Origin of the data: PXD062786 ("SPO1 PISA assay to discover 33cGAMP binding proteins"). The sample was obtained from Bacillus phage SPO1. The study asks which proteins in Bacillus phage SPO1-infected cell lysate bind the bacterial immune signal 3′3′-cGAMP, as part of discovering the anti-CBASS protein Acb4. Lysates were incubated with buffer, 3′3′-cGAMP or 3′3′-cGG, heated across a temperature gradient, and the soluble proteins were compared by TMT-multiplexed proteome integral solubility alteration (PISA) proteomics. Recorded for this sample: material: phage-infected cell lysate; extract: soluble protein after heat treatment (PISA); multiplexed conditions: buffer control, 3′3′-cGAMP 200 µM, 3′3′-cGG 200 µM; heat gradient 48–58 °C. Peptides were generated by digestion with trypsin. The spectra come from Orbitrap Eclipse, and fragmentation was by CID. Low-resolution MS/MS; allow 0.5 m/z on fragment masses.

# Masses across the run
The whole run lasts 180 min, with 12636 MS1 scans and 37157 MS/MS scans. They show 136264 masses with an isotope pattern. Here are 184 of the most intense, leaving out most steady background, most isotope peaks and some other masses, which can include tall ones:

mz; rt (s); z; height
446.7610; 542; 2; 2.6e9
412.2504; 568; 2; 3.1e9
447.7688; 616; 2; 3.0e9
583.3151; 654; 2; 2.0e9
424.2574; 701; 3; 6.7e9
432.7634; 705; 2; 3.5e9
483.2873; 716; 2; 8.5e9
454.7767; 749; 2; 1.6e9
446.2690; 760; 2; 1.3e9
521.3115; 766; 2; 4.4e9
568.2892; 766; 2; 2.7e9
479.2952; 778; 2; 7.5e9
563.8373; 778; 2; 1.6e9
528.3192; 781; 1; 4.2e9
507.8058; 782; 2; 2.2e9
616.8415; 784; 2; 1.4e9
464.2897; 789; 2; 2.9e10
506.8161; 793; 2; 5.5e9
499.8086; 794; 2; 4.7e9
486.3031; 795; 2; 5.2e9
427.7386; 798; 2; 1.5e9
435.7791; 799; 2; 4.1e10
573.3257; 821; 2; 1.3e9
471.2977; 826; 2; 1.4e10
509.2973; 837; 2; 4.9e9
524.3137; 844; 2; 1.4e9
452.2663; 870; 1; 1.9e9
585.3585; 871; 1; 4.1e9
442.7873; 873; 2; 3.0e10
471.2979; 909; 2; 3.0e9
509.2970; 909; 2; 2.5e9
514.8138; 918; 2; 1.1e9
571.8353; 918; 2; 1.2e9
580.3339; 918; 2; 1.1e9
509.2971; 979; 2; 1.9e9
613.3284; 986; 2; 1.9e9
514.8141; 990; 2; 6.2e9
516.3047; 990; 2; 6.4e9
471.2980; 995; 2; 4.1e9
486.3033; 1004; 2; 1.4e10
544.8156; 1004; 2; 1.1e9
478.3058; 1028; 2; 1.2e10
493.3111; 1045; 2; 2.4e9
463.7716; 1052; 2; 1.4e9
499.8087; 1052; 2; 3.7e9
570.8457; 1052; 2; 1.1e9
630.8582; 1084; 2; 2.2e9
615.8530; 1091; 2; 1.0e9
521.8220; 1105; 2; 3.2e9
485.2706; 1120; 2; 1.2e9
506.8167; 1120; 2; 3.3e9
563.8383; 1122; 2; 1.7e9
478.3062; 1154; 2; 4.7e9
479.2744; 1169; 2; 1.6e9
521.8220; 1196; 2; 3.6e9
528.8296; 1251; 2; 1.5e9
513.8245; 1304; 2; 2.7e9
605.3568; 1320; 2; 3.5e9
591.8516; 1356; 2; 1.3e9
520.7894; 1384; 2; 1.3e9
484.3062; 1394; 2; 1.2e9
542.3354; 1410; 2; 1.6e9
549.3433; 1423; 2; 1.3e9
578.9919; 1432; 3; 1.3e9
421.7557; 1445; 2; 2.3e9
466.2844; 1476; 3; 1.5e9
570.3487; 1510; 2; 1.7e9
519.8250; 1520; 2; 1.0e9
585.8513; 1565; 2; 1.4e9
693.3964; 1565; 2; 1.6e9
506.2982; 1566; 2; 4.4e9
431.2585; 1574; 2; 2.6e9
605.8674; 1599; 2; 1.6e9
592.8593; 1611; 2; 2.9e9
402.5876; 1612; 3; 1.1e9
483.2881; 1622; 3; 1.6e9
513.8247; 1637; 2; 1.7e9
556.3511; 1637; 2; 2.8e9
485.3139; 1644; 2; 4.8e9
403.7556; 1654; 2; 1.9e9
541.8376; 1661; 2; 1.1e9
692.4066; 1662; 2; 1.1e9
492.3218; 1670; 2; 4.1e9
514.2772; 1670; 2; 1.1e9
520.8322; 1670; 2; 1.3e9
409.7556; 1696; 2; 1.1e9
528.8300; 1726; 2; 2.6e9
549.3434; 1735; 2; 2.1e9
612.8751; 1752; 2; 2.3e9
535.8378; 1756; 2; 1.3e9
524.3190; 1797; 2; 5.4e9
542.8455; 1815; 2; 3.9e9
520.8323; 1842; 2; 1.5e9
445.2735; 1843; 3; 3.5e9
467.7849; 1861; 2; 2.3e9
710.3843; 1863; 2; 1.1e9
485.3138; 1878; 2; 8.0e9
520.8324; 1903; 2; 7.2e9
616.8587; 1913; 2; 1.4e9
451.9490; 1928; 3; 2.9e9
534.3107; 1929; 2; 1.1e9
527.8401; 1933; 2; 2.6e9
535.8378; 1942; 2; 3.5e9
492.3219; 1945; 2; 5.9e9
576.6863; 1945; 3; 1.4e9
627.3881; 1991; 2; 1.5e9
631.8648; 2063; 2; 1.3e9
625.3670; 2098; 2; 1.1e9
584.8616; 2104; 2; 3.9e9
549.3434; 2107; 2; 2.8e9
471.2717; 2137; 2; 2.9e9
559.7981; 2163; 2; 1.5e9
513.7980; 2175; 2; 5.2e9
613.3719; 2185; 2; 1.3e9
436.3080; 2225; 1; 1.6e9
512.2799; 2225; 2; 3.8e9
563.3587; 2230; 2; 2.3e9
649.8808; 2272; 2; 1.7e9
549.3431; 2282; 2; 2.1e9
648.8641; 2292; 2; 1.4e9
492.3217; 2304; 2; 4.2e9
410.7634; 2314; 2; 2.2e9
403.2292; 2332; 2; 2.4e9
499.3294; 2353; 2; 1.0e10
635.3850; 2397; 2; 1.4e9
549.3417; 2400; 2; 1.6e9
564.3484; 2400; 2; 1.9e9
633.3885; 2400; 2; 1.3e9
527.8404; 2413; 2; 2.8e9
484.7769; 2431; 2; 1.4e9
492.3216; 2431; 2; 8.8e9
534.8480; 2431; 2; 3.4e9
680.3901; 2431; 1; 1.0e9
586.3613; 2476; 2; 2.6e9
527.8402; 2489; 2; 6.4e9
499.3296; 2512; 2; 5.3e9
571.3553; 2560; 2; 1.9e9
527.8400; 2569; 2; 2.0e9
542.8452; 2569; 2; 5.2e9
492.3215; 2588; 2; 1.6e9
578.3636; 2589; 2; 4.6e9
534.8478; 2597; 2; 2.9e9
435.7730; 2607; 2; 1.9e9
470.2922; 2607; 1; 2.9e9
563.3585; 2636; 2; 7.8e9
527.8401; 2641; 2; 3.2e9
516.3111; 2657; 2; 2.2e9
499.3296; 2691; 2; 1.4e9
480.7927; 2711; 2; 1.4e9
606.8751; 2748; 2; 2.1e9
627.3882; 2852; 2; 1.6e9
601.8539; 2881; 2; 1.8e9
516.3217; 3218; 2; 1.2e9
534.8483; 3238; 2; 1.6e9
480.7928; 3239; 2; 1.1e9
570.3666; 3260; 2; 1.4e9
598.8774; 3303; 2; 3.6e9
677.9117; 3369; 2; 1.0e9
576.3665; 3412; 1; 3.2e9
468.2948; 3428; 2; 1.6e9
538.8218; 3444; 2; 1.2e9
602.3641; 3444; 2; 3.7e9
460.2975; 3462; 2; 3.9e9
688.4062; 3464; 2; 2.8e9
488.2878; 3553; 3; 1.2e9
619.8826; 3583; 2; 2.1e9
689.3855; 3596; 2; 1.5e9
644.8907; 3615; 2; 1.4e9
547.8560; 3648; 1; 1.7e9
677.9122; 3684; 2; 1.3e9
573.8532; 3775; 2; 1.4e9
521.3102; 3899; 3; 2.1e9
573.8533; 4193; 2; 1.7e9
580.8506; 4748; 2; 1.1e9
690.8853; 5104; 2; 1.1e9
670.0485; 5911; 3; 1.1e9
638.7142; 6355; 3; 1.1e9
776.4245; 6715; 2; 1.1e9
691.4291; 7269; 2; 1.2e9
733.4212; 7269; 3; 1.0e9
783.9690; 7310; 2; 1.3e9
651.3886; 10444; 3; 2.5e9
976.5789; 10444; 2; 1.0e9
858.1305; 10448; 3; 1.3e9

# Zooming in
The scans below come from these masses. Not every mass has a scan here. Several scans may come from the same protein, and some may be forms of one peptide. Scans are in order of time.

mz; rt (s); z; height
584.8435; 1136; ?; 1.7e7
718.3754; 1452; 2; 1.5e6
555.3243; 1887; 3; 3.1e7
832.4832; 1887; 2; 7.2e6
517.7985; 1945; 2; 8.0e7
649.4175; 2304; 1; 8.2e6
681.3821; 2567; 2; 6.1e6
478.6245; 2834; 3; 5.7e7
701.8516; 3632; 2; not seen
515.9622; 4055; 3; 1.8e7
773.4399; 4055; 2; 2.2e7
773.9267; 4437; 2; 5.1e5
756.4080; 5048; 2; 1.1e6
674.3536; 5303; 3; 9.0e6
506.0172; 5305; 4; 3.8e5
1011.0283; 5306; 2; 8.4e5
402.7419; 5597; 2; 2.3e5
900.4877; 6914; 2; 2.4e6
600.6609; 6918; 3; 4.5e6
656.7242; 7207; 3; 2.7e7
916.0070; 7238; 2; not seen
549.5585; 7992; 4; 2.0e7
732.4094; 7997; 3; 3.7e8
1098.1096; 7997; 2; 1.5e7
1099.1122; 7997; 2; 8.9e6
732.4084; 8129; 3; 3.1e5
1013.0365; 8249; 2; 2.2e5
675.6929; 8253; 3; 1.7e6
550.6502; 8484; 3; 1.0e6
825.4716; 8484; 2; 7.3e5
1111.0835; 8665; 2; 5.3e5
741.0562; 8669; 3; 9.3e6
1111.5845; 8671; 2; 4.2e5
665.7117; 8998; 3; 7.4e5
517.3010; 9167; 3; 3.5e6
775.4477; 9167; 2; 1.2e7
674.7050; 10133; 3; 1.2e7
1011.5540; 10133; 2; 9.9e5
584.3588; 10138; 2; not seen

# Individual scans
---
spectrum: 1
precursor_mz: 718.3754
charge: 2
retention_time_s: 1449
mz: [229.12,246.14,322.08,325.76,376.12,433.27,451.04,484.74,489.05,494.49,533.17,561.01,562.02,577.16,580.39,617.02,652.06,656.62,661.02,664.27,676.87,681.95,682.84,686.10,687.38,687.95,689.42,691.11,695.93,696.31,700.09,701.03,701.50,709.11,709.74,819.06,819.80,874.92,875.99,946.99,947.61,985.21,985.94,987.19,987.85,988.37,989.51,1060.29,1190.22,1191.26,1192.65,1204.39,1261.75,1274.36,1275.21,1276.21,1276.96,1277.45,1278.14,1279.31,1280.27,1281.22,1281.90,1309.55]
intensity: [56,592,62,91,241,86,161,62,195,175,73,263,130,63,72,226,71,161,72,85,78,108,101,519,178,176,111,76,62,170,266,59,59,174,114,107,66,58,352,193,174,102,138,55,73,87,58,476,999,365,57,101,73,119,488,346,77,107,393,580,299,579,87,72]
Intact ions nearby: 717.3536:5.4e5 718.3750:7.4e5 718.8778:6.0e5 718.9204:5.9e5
Ranked matches:
1) (tmtpro)-ALQAGNESDAR | 0.99
Matched peaks: 246.14 [y2+] | 577.16 [y5+] | 691.11 [y6+] | 819.06 [y8+] | 946.99 [y9+] | 1060.29 [y10+] | 376.12 [b1+] | 489.05 [b2+] | 617.02 [b3+] | 687.95 [b4+] | 988.37 [b7+] | 1190.22 [b9+] | 709.11 [p-H2O++] | 989.51 [b7+ iso1] | 1191.26 [b9+ iso1]

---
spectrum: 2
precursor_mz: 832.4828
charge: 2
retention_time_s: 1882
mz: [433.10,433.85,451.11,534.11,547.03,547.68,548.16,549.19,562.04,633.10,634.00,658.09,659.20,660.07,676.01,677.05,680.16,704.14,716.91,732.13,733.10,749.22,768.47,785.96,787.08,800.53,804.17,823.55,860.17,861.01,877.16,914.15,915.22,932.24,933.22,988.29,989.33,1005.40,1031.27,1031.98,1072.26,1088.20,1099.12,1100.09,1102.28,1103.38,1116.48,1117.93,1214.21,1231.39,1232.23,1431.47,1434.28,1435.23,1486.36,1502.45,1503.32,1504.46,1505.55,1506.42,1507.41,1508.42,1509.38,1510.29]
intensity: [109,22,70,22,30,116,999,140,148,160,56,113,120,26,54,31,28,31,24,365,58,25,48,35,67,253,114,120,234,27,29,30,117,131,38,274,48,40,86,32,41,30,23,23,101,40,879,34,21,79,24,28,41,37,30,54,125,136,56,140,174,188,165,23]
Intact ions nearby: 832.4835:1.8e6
Ranked matches:
1) (tmtpro)-QEAVQQQPK(tmtpro) | 0.99
Matched peaks: 451.11 [y1+] | 548.16 [y2+] | 804.17 [y4+] | 932.24 [y5+] | 1031.27 [y6+] | 1102.28 [y7+] | 1231.39 [y8+] | 433.10 [b1+] | 562.04 [b2+] | 633.10 [b3+] | 732.13 [b4+] | 860.17 [b5+] | 988.29 [b6+] | 1116.48 [b7+] | 658.09 [y3-H2O+] | 659.20 [y3-NH3+] | 915.22 [y5-NH3+] | 534.11 [a2+] | 704.14 [a4+] | 823.55 [p-H2O++] | 549.19 [y2+ iso1] | 634.00 [b3+ iso1] | 660.07 [y3-NH3+ iso1] | 733.10 [b4+ iso1] | 861.01 [b5+ iso1] | 933.22 [y5+ iso1] | 989.33 [b6+ iso1] | 1103.38 [y7+ iso1] | 1232.23 [y8+ iso1]

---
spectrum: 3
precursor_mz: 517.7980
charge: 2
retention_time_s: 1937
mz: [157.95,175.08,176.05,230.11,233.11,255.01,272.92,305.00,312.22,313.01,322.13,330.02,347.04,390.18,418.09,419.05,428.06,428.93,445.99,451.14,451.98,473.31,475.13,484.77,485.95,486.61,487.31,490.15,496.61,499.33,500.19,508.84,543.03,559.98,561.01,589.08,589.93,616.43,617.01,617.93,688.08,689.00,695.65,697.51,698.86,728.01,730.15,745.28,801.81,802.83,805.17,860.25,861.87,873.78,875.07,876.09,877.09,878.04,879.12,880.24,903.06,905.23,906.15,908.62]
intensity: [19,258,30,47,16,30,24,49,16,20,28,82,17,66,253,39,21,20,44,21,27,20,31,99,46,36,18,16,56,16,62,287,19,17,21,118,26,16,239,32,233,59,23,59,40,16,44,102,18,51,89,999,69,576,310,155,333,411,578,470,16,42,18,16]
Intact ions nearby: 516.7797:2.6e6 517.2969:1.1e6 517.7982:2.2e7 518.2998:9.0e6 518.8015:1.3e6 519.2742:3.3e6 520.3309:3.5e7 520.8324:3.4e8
Ranked matches:
1) (tmtpro)-IGNVGDR | 0.99
Matched peaks: 175.08 [y1+] | 445.99 [y4+] | 617.01 [y6+] | 418.09 [b1+] | 475.13 [b2+] | 589.08 [b3+] | 688.08 [b4+] | 745.28 [b5+] | 860.25 [b6+] | 272.92 [y2-NH3+] | 330.02 [y3-NH3+] | 428.06 [y4-H2O+] | 390.18 [a1+] | 508.84 [p-H2O++] | 419.05 [b1+ iso1] | 589.93 [b3+ iso1] | 617.93 [y6+ iso1] | 689.00 [b4+ iso1]

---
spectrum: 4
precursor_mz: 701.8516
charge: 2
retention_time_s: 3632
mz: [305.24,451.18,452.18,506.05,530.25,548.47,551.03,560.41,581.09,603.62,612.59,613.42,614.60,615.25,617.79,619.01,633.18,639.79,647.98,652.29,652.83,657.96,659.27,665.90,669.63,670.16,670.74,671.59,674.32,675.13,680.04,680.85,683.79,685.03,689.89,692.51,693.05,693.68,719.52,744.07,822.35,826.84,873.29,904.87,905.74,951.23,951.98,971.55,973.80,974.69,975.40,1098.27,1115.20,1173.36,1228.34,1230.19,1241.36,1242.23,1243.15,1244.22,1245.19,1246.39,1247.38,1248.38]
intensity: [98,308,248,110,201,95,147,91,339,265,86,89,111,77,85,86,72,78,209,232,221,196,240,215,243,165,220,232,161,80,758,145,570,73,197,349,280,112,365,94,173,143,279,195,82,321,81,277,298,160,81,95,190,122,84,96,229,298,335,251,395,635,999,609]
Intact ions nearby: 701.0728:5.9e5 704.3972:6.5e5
Ranked matches:
1) (tmtpro)-FEM(diox)EQNLR | 0.40
2) something unlisted | 0.60
Protein: Keratin, type I cytoskeletal 9 (KRT9, P35527, Homo sapiens) (or a close relative), a common contaminant, if the peptide is right
Matched peaks: 530.25 [y4+] | 659.27 [y5+] | 822.35 [y6+] | 951.23 [y7+] | 452.18 [b1+] | 581.09 [b2+] | 873.29 [b4+] | 692.51 [p-H2O++]

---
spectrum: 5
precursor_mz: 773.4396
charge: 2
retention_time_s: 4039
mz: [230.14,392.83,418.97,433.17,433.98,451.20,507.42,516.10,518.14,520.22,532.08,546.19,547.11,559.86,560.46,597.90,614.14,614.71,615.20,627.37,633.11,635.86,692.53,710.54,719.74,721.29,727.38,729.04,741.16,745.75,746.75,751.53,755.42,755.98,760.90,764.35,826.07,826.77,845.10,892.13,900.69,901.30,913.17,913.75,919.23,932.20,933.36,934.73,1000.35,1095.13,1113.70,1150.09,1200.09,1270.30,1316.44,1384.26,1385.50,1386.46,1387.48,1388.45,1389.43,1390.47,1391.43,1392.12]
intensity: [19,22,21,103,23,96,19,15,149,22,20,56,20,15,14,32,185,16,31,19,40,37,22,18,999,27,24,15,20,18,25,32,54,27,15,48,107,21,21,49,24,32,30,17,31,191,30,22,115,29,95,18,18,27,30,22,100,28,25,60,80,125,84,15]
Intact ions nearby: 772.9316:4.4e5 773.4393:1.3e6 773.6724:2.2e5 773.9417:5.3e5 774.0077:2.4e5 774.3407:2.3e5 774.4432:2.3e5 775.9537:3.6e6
Ranked matches:
1) (tmtpro)-QISSPDYK(tmtpro) | 0.95
Matched peaks: 451.20 [y1+] | 614.14 [y2+] | 826.07 [y4+] | 1000.35 [y6+] | 1113.70 [y7+] | 433.17 [b1+] | 546.19 [b2+] | 633.11 [b3+] | 932.20 [b6+] | 518.14 [a2+] | 764.35 [p-H2O++] | 433.98 [b1+ iso1] | 547.11 [b2+ iso1] | 933.36 [b6+ iso1]

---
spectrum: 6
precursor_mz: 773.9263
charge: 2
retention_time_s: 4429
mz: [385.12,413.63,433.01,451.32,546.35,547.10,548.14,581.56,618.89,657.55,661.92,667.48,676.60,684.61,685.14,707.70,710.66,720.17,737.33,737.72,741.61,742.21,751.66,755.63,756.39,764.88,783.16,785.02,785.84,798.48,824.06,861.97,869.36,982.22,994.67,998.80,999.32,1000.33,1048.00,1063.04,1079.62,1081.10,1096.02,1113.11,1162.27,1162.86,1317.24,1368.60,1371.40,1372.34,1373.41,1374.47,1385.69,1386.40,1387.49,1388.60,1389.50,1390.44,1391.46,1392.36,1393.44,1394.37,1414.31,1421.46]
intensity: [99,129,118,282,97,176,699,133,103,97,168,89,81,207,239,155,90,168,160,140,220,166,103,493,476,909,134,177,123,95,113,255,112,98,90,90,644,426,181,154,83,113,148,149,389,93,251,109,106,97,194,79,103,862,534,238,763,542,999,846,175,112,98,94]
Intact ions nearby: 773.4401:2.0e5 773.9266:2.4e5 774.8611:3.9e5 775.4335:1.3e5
Ranked matches:
1) (tmtpro)-QDNSLSNVPLR | 0.99
Matched peaks: 385.12 [y3+] | 685.14 [y6+] | 798.48 [y7+] | 999.32 [y9+] | 433.01 [b1+] | 548.14 [b2+] | 661.92 [b3+] | 1162.27 [b8+] | 764.88 [p-H2O++] | 1000.33 [y9+ iso1]

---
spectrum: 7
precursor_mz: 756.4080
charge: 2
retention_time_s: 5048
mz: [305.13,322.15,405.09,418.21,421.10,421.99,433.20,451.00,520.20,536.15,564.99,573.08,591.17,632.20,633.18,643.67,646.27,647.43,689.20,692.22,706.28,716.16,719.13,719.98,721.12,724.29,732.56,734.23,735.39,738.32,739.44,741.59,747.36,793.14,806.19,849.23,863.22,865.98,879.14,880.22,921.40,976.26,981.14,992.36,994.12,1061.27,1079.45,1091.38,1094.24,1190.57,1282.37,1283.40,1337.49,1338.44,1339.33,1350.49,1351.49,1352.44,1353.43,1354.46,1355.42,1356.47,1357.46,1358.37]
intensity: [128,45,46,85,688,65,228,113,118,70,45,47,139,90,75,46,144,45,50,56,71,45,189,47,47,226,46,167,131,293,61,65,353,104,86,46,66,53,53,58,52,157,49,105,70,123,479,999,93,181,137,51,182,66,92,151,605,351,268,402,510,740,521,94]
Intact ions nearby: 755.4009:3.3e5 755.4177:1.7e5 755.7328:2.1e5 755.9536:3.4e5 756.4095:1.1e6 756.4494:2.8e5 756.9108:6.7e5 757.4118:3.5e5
Ranked matches:
1) (tmtpro)-QSAQSGIDVFR | 0.99
Matched peaks: 322.15 [y2+] | 421.10 [y3+] | 536.15 [y4+] | 706.28 [y6+] | 793.14 [y7+] | 921.40 [y8+] | 992.36 [y9+] | 1079.45 [y10+] | 433.20 [b1+] | 520.20 [b2+] | 591.17 [b3+] | 719.13 [b4+] | 806.19 [b5+] | 863.22 [b6+] | 976.26 [b7+] | 1091.38 [b8+] | 1190.57 [b9+] | 1337.49 [b10+] | 305.13 [y2-NH3+] | 632.20 [y5-NH3+] | 689.20 [y6-NH3+] | 573.08 [b3-H2O+] | 405.09 [a1+] | 747.36 [p-H2O++] | 421.99 [y3+ iso1] | 719.98 [b4+ iso1] | 1338.44 [b10+ iso1]

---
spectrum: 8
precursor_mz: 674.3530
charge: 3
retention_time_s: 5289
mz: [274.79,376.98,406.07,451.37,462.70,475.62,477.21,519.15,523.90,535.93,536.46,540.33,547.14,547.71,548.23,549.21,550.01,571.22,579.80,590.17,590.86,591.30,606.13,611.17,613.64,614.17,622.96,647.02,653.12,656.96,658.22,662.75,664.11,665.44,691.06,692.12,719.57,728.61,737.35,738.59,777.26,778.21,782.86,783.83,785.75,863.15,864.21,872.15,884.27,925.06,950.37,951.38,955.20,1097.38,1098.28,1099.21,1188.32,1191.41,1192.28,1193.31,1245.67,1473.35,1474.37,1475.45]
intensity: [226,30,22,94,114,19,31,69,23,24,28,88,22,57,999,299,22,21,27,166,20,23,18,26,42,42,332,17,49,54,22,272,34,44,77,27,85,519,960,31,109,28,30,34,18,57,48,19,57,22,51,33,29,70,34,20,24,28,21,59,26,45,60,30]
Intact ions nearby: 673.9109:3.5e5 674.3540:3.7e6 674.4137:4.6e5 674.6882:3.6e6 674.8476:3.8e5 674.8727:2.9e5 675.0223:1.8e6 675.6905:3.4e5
Ranked matches:
1) (tmtpro)-TIATGDSFM(ox)NDPK(tmtpro) | 0.99
Matched peaks: 548.23 [y2+] | 274.79 [y2++] | 777.26 [y4+] | 462.70 [y5++] | 579.80 [y7++] | 406.07 [b1+] | 519.15 [b2+] | 590.17 [b3+] | 950.37 [b7+] | 1097.38 [b8+] | 622.96 [b9++] | 737.35 [b11++] | 540.33 [b8-H2O++] | 613.64 [b9-H2O++] | 728.61 [b11-H2O++ or b11-NH3++] | 778.21 [y4+ iso1] | 951.38 [b7+ iso1] | 1098.28 [b8+ iso1]

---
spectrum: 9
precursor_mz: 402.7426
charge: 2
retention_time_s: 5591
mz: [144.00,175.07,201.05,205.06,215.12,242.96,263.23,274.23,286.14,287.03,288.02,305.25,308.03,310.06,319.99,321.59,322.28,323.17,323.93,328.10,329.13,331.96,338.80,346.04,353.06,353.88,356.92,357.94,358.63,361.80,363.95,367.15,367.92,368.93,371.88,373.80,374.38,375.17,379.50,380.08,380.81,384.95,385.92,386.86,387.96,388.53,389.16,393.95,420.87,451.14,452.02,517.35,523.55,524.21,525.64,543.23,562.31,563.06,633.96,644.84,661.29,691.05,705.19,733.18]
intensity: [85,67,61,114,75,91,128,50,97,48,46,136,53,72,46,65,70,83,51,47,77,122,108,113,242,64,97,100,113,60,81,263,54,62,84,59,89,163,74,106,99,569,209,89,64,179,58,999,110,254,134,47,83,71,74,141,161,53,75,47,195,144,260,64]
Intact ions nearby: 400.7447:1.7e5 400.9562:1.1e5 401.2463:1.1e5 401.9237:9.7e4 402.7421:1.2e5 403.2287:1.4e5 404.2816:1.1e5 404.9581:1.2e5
Ranked matches: none found

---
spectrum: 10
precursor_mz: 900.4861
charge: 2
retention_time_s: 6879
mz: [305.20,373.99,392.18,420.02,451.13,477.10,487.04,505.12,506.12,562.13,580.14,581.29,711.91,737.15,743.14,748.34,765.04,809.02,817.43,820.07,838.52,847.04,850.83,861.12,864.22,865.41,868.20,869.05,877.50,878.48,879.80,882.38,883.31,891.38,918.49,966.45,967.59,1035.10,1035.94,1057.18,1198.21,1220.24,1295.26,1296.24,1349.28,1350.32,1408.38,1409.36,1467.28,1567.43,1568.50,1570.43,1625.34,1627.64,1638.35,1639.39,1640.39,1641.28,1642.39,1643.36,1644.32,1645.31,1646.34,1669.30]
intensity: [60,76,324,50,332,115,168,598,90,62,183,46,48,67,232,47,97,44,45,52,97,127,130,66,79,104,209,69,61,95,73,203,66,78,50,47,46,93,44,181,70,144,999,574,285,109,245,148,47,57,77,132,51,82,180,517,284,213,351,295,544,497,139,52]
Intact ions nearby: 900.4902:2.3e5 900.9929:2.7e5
Ranked matches:
1) (tmtpro)-SLPYEYYEK(tmtpro) | 0.99
Matched peaks: 451.13 [y1+] | 580.14 [y2+] | 743.14 [y3+] | 1035.10 [y5+] | 1198.21 [y6+] | 1295.26 [y7+] | 1408.38 [y8+] | 392.18 [b1+] | 505.12 [b2+] | 765.04 [b4+] | 1057.18 [b6+] | 1220.24 [b7+] | 1349.28 [b8+] | 562.13 [y2-H2O+] | 487.04 [b2-H2O+] | 477.10 [a2+] | 737.15 [a4+] | 891.38 [p-H2O++] | 506.12 [b2+ iso1] | 581.29 [y2+ iso1] | 1035.94 [y5+ iso1] | 1296.24 [y7+ iso1] | 1350.32 [b8+ iso1] | 1409.36 [y8+ iso1]

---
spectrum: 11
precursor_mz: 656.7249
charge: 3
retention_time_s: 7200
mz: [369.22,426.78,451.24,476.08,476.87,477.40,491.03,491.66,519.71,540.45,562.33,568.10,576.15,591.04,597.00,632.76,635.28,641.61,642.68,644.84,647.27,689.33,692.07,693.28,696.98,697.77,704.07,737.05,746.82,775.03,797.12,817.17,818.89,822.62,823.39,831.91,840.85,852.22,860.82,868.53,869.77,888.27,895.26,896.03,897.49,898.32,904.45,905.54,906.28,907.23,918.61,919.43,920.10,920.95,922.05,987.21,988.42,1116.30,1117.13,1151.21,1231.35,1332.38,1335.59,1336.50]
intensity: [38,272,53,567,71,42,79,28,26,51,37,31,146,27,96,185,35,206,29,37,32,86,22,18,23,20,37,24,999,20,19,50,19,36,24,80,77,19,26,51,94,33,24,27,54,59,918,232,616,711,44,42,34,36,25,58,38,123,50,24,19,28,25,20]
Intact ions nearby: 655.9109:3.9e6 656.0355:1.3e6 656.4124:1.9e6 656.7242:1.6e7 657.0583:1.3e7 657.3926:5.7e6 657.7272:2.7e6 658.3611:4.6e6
Ranked matches:
1) (tmtpro)-K(tmtpro)DEGLLLDTSIR | 0.99
Matched peaks: 476.08 [y4+] | 591.04 [y5+] | 704.07 [y6+] | 817.17 [y7+] | 987.21 [y9+] | 1116.30 [y10+] | 1231.35 [y11+] | 852.22 [b2+] | 426.78 [b2++] | 576.15 [b5++] | 632.76 [b6++] | 689.33 [b7++] | 746.82 [b8++] | 840.85 [b10++] | 897.49 [b11++] | 1117.13 [y10+ iso1]

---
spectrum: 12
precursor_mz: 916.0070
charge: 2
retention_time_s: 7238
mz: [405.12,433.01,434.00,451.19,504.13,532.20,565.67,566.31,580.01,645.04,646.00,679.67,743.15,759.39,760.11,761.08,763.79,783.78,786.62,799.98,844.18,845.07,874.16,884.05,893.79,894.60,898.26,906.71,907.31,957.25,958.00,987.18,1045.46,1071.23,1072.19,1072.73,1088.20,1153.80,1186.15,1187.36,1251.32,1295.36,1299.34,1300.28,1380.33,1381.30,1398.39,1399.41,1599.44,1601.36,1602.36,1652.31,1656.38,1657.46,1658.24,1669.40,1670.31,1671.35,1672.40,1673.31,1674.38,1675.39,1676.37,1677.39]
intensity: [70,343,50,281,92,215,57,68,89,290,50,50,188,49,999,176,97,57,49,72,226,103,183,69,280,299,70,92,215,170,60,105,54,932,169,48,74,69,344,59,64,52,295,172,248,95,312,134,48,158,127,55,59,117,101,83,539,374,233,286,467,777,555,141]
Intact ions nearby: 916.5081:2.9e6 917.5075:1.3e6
Ranked matches:
1) (tmtpro)-QVLDNLTM(diox)EK(tmtpro) | 0.90
Protein: Keratin, type I cytoskeletal 9 (KRT9, P35527, Homo sapiens) (or a close relative), a common contaminant
Matched peaks: 451.19 [y1+] | 580.01 [y2+] | 844.18 [y4+] | 957.25 [y5+] | 1071.23 [y6+] | 1186.15 [y7+] | 1299.34 [y8+] | 1398.39 [y9+] | 433.01 [b1+] | 532.20 [b2+] | 645.04 [b3+] | 760.11 [b4+] | 874.16 [b5+] | 987.18 [b6+] | 1088.20 [b7+] | 1251.32 [b8+] | 1380.33 [b9+] | 405.12 [a1+] | 504.13 [a2+] | 743.15 [y3+ or b4-NH3+] | 906.71 [p-H2O++] | 646.00 [b3+ iso1] | 761.08 [b4+ iso1] | 845.07 [y4+ iso1] | 1072.19 [y6+ iso1] | 1300.28 [y8+ iso1] | 1381.30 [b9+ iso1] | 1399.41 [y9+ iso1]

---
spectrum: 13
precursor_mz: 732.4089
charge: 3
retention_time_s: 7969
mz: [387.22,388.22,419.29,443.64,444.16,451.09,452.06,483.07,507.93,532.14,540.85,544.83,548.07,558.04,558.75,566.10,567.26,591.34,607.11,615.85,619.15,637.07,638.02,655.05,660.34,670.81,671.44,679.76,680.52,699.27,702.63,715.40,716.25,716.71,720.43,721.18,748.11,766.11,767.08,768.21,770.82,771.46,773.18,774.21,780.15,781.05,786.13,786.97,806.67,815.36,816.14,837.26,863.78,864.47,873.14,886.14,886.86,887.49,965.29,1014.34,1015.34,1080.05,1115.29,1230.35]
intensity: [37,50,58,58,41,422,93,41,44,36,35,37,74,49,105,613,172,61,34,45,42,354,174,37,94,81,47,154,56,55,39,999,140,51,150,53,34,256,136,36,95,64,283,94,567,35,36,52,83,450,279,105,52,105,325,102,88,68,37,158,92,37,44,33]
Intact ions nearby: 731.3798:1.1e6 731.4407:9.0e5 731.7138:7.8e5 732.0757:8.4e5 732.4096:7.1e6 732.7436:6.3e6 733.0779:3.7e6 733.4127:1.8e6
Ranked matches:
1) (tmtpro)-NIGAILQTDQAEADK(tmtpro) | 0.99
Matched peaks: 451.09 [y1+] | 566.10 [y2+] | 637.07 [y3+] | 766.11 [y4+] | 837.26 [y5+] | 965.29 [y6+] | 483.07 [y6++] | 655.05 [y9++] | 532.14 [b2+] | 773.18 [b5+] | 1014.34 [b7+] | 1115.29 [b8+] | 558.04 [b8++] | 1230.35 [b9+] | 679.76 [b10++] | 715.40 [b11++] | 780.15 [b12++] | 815.36 [b13++] | 873.14 [b14++] | 548.07 [y2-H2O+] | 619.15 [y3-H2O+] | 748.11 [y4-H2O+] | 670.81 [b10-H2O++] | 770.82 [b12-H2O++] | 863.78 [b14-H2O++] | 806.67 [b13-H2O++ or b13-NH3++] | 452.06 [y1+ iso1] | 567.26 [y2+ iso1] | 638.02 [y3+ iso1] | 767.08 [y4+ iso1] | 774.21 [b5+ iso1] | 1015.34 [b7+ iso1]

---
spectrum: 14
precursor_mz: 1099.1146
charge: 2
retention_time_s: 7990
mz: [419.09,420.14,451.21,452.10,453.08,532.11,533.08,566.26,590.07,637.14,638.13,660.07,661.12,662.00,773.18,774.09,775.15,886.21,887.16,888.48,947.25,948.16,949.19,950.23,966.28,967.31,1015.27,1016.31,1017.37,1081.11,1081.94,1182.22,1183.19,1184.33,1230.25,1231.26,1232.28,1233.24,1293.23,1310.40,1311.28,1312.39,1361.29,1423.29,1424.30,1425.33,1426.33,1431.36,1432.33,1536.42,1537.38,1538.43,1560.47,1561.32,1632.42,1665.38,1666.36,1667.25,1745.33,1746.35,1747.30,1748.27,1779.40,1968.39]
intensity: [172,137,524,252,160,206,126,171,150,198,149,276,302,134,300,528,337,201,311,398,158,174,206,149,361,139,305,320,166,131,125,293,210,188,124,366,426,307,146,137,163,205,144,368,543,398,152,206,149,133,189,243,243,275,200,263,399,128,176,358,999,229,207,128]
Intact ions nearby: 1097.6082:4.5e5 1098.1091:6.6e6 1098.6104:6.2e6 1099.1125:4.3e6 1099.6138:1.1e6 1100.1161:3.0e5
Ranked matches:
1) (tmtpro)-NIGAILQTDQ(deam)AEADK(tmtpro) isolated at M+1 | 0.55
2) something unlisted | 0.45
Matched peaks: 451.21 [y1+] | 566.26 [y2+] | 637.14 [y3+] | 966.28 [y6+] | 1081.11 [y7+] | 1182.22 [y8+] | 1310.40 [y9+] | 1423.29 [y10+] | 1536.42 [y11+] | 419.09 [b1+] | 532.11 [b2+] | 660.07 [b4+] | 773.18 [b5+] | 886.21 [b6+] | 1230.25 [b9+] | 948.16 [y6-H2O+] | 949.19 [y6-NH3+] | 950.23 [y6-NH3+ iso1] | 967.31 [y6+ iso1] | 1183.19 [y8+ iso1]

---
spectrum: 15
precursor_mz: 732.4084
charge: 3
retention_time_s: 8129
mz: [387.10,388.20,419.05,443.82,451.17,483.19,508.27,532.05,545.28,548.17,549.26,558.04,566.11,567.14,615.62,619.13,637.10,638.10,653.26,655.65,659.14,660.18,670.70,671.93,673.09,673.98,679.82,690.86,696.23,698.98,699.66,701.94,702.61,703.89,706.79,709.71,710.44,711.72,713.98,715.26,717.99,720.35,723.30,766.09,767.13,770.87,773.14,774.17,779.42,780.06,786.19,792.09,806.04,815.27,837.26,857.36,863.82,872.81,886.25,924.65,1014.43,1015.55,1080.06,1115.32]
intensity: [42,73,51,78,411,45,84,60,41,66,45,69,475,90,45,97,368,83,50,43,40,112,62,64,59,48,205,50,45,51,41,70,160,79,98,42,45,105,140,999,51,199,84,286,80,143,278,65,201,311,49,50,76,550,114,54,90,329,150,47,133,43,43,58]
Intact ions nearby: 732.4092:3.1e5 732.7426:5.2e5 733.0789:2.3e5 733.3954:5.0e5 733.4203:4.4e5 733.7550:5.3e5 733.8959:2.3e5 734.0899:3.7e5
Same precursor as scan 13, but 3 min later. Recurring here: that scan's b12++, b13++, b14++, y1+, y2+, y3+, y4+ and y5+.
Ranked matches:
1) (tmtpro)-NIGAILQTDQAEADK(tmtpro) | 0.99
Matched peaks: 451.17 [y1+] | 566.11 [y2+] | 637.10 [y3+] | 766.09 [y4+] | 837.26 [y5+] | 711.72 [y10++] | 419.05 [b1+] | 660.18 [b4+] | 773.14 [b5+] | 886.25 [b6+] | 1014.43 [b7+] | 1115.32 [b8+] | 615.62 [b9++] | 679.82 [b10++] | 715.26 [b11++] | 780.06 [b12++] | 815.27 [b13++] | 872.81 [b14++] | 548.17 [y2-H2O+] | 619.13 [y3-H2O+] | 702.61 [y10-H2O++] | 770.87 [b12-H2O++] | 863.82 [b14-H2O++] | 567.14 [y2+ iso1] | 638.10 [y3+ iso1] | 767.13 [y4+ iso1] | 774.17 [b5+ iso1] | 1015.55 [b7+ iso1]

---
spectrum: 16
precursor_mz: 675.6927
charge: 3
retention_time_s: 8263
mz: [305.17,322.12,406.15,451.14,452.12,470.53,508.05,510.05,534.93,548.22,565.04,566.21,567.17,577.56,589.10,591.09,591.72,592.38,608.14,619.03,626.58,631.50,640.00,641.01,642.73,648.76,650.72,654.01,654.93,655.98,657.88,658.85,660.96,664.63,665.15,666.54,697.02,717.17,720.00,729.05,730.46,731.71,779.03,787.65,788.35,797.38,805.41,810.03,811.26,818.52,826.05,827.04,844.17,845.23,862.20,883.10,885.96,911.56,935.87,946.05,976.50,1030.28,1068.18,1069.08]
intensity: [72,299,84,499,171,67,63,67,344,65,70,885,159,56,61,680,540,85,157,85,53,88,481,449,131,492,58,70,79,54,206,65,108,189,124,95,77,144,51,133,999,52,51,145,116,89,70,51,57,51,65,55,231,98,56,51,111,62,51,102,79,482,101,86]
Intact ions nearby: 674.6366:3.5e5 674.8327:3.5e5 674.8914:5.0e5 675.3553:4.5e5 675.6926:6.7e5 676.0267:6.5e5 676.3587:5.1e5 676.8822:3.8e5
Ranked matches:
1) (tmtpro)-FTGSIEEIDYDK(tmtpro) | 0.99
Matched peaks: 451.14 [y1+] | 566.21 [y2+] | 844.17 [y4+] | 608.14 [y7++] | 664.63 [y8++] | 534.93 [b7++] | 591.09 [b8++] | 648.76 [b9++] | 730.46 [b10++] | 548.22 [y2-H2O+] | 640.00 [b9-H2O++] | 787.65 [b11++ or y11++] | 567.17 [y2+ iso1] | 845.23 [y4+ iso1]

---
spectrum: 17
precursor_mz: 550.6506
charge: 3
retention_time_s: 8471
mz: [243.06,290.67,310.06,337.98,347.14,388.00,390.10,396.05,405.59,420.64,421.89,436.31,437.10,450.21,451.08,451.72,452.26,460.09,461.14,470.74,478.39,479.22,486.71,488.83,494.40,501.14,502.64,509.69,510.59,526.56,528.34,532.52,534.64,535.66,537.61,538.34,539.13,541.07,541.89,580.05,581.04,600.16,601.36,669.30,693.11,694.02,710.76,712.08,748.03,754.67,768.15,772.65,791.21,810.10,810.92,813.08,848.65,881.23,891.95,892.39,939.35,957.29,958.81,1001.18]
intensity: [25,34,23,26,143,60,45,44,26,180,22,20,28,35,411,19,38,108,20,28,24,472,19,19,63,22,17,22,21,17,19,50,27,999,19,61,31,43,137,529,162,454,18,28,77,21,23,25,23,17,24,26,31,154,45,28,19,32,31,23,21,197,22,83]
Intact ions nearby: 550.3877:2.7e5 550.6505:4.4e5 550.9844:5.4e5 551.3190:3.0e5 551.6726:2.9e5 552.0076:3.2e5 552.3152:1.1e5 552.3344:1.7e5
Ranked matches:
1) (tmtpro)-NYEVFLEK(tmtpro) | 0.99
Matched peaks: 451.08 [y1+] | 580.05 [y2+] | 347.14 [y3++] | 420.64 [y4++] | 534.64 [y6++] | 810.10 [b4+] | 405.59 [b4++] | 957.29 [b5+] | 479.22 [b5++] | 535.66 [b6++] | 600.16 [b7++] | 581.04 [y2+ iso1] | 810.92 [b4+ iso1]

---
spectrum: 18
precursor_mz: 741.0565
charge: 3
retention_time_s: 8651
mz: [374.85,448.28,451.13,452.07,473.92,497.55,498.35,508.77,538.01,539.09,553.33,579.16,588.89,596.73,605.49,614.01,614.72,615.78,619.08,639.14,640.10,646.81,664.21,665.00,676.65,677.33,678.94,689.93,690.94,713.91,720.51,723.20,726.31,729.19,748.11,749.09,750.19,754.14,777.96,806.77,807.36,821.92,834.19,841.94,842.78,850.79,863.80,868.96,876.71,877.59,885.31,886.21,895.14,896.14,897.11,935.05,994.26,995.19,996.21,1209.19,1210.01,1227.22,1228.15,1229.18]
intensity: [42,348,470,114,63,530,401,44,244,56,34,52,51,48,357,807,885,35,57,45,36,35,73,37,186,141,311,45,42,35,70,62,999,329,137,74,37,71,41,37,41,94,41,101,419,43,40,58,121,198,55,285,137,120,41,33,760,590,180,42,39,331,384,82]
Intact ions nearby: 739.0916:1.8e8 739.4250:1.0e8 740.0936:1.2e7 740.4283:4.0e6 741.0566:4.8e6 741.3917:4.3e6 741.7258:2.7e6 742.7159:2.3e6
Ranked matches:
1) (tmtpro)-NTVEFVPNFDDTSK(tmtpro) | 0.99
Matched peaks: 451.13 [y1+] | 538.01 [y2+] | 639.14 [y3+] | 754.14 [y4+] | 1227.22 [y8+] | 614.72 [y8++] | 619.08 [b3+] | 748.11 [b4+] | 895.14 [b5+] | 994.26 [b6+] | 676.65 [b9++] | 886.21 [b13++] | 876.71 [b13-H2O++] | 452.07 [y1+ iso1] | 539.09 [y2+ iso1] | 749.09 [b4+ iso1] | 995.19 [b6+ iso1]

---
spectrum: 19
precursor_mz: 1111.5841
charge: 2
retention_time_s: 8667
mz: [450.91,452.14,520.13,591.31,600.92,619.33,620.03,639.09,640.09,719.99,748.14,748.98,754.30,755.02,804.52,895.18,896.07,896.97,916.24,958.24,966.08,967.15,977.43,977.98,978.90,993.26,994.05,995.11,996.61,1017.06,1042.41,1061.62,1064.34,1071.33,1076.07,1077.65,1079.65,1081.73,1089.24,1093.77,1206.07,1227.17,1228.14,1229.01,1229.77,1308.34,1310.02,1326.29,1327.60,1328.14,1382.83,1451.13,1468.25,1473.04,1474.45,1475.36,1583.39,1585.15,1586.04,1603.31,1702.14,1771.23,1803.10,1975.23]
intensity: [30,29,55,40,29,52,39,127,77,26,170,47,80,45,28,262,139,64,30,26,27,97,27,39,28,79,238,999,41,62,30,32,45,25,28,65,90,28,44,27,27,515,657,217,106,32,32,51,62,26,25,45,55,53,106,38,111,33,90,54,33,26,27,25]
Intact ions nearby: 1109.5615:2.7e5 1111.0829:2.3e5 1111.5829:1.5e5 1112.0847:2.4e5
Ranked matches:
1) (tmtpro)-NTVEFVPNFDDTSK(tmtpro) isolated at M+1 | 0.98
Matched peaks: 450.91 [y1+] | 639.09 [y3+] | 754.30 [y4+] | 1227.17 [y8+] | 1326.29 [y9+] | 748.14 [b4+] | 895.18 [b5+] | 994.05 [b6+] | 1308.34 [y9-H2O+] | 977.43 [b6-NH3+] | 591.31 [a3+] | 748.98 [b4+ iso1] | 896.07 [b5+ iso1]

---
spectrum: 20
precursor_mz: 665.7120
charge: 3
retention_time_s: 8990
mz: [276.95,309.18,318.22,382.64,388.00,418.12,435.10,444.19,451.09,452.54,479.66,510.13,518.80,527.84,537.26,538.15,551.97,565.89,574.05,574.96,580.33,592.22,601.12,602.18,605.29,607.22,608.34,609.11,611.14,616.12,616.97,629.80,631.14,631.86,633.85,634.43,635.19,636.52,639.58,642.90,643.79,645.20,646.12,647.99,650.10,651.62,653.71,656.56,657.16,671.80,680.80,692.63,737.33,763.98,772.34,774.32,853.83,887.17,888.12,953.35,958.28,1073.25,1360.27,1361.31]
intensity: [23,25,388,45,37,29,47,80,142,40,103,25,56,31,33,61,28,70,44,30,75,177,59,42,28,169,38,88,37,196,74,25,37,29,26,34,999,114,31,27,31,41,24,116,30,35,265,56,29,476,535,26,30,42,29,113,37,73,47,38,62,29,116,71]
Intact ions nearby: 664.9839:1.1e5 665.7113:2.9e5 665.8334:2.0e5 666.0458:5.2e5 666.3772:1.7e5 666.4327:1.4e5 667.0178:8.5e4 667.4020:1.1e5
Ranked matches:
1) (tmtpro)-LLQDIADGTEPSK(tmtpro) | 0.99
Matched peaks: 451.09 [y1+] | 538.15 [y2+] | 635.19 [y3+] | 318.22 [y3++] | 382.64 [y4++] | 611.14 [y9++] | 418.12 [b1+] | 774.32 [b4+] | 444.19 [b5++] | 479.66 [b6++] | 537.26 [b7++] | 616.12 [b9++] | 680.80 [b10++] | 607.22 [b9-H2O++] | 671.80 [b10-H2O++]

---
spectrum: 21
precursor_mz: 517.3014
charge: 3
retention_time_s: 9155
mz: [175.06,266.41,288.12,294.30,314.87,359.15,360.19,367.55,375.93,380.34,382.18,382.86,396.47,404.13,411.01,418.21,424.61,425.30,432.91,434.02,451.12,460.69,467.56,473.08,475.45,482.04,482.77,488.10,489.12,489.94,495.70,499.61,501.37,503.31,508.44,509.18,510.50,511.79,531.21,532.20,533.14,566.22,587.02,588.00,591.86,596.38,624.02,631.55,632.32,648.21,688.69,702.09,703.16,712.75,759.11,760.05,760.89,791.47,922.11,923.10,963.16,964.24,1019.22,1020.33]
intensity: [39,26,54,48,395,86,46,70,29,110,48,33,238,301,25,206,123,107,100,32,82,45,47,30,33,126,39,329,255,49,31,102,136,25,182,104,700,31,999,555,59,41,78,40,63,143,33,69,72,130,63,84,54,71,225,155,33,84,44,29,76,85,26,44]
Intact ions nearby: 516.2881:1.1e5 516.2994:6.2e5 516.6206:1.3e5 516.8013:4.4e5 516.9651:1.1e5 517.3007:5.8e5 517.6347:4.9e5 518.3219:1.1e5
Ranked matches:
1) (tmtpro)-LIPYGDVEALR | 0.99
Matched peaks: 175.06 [y1+] | 288.12 [y2+] | 359.15 [y3+] | 488.10 [y4+] | 294.30 [y5++] | 702.09 [y6+] | 759.11 [y7+] | 380.34 [y7++] | 1019.22 [y9+] | 510.50 [y9++] | 418.21 [b1+] | 531.21 [b2+] | 314.87 [b3++] | 791.47 [b4+] | 424.61 [b5++] | 482.04 [b6++] | 596.38 [b8++] | 503.31 [a2+]

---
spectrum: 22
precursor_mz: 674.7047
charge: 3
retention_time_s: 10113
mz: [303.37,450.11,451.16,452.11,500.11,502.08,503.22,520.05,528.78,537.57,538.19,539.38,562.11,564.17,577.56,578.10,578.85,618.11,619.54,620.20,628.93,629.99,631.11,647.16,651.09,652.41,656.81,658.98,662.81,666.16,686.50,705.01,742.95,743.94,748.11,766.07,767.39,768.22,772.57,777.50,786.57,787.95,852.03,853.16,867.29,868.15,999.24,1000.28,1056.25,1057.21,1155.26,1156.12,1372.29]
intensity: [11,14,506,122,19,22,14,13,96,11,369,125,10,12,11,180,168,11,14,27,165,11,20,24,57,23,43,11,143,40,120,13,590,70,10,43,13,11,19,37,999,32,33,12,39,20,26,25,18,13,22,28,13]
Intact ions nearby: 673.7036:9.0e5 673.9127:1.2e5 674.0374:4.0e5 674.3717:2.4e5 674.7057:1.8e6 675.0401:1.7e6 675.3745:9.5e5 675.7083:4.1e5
Ranked matches:
1) (tmtpro)-AAEEFFGVTDLSK(tmtpro) | 0.99
Matched peaks: 451.16 [y1+] | 538.19 [y2+] | 651.09 [y3+] | 766.07 [y4+] | 867.29 [y5+] | 852.03 [b5+] | 999.24 [b6+] | 528.78 [b7++] | 1155.26 [b8+] | 578.10 [b8++] | 628.93 [b9++] | 686.50 [b10++] | 742.95 [b11++] | 786.57 [b12++] | 452.11 [y1+ iso1] | 539.38 [y2+ iso1] | 853.16 [b5+ iso1] | 868.15 [y5+ iso1]

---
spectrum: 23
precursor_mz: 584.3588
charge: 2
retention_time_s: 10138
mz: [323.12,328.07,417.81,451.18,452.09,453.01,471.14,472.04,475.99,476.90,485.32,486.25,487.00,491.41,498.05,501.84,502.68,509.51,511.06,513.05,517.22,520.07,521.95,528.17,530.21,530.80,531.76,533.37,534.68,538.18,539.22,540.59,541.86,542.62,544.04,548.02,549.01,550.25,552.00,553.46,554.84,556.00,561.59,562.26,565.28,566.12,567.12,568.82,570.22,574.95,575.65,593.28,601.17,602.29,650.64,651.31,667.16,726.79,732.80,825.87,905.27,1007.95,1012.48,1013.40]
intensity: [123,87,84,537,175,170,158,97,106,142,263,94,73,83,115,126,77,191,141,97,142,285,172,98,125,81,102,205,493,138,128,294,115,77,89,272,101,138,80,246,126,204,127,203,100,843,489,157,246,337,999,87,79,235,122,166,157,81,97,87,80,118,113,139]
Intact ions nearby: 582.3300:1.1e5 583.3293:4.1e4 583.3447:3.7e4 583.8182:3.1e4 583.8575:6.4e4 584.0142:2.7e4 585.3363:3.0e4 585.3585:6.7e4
Ranked matches: no reliable match

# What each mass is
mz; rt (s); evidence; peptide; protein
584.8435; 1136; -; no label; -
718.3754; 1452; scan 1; (tmtpro)-ALQAGNESDAR; -
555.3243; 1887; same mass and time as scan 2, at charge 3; (tmtpro)-QEAVQQQPK(tmtpro); -
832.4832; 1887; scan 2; (tmtpro)-QEAVQQQPK(tmtpro); -
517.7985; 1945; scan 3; (tmtpro)-IGNVGDR; -
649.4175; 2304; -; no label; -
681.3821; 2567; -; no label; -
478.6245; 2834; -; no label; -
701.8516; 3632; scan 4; (tmtpro)-FEM(diox)EQNLR (only a guess); KRT9 of Homo sapiens (or a close relative), a contaminant, if the peptide is right
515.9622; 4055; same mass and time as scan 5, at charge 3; (tmtpro)-QISSPDYK(tmtpro); -
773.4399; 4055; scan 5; (tmtpro)-QISSPDYK(tmtpro); -
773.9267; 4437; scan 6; (tmtpro)-QDNSLSNVPLR; -
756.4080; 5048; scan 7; (tmtpro)-QSAQSGIDVFR; -
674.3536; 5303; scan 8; (tmtpro)-TIATGDSFM(ox)NDPK(tmtpro); -
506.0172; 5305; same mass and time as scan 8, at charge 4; (tmtpro)-TIATGDSFM(ox)NDPK(tmtpro); -
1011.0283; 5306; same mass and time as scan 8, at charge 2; (tmtpro)-TIATGDSFM(ox)NDPK(tmtpro); -
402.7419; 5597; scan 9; no label; -
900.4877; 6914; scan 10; (tmtpro)-SLPYEYYEK(tmtpro); -
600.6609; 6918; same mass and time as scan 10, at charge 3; (tmtpro)-SLPYEYYEK(tmtpro); -
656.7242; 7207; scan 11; (tmtpro)-K(tmtpro)DEGLLLDTSIR; -
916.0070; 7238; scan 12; (tmtpro)-QVLDNLTM(diox)EK(tmtpro); KRT9 of Homo sapiens (or a close relative), a contaminant
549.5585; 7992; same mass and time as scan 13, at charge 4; (tmtpro)-NIGAILQTDQAEADK(tmtpro); -
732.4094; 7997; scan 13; (tmtpro)-NIGAILQTDQAEADK(tmtpro); -
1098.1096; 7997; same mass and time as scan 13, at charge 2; (tmtpro)-NIGAILQTDQAEADK(tmtpro); -
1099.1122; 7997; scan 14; (tmtpro)-NIGAILQTDQ(deam)AEADK(tmtpro) isolated at M+1 (uncertain); -
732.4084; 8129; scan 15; (tmtpro)-NIGAILQTDQAEADK(tmtpro); -
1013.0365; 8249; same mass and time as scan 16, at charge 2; (tmtpro)-FTGSIEEIDYDK(tmtpro); -
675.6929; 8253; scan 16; (tmtpro)-FTGSIEEIDYDK(tmtpro); -
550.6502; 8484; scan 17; (tmtpro)-NYEVFLEK(tmtpro); -
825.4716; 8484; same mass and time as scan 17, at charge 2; (tmtpro)-NYEVFLEK(tmtpro); -
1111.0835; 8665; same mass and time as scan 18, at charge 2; (tmtpro)-NTVEFVPNFDDTSK(tmtpro); -
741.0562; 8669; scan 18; (tmtpro)-NTVEFVPNFDDTSK(tmtpro); -
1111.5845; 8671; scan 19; (tmtpro)-NTVEFVPNFDDTSK(tmtpro) isolated at M+1; -
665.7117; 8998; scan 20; (tmtpro)-LLQDIADGTEPSK(tmtpro); -
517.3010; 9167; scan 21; (tmtpro)-LIPYGDVEALR; -
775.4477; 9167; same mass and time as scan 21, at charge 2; (tmtpro)-LIPYGDVEALR; -
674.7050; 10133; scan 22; (tmtpro)-AAEEFFGVTDLSK(tmtpro); -
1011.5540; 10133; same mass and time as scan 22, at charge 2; (tmtpro)-AAEEFFGVTDLSK(tmtpro); -
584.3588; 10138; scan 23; no label; -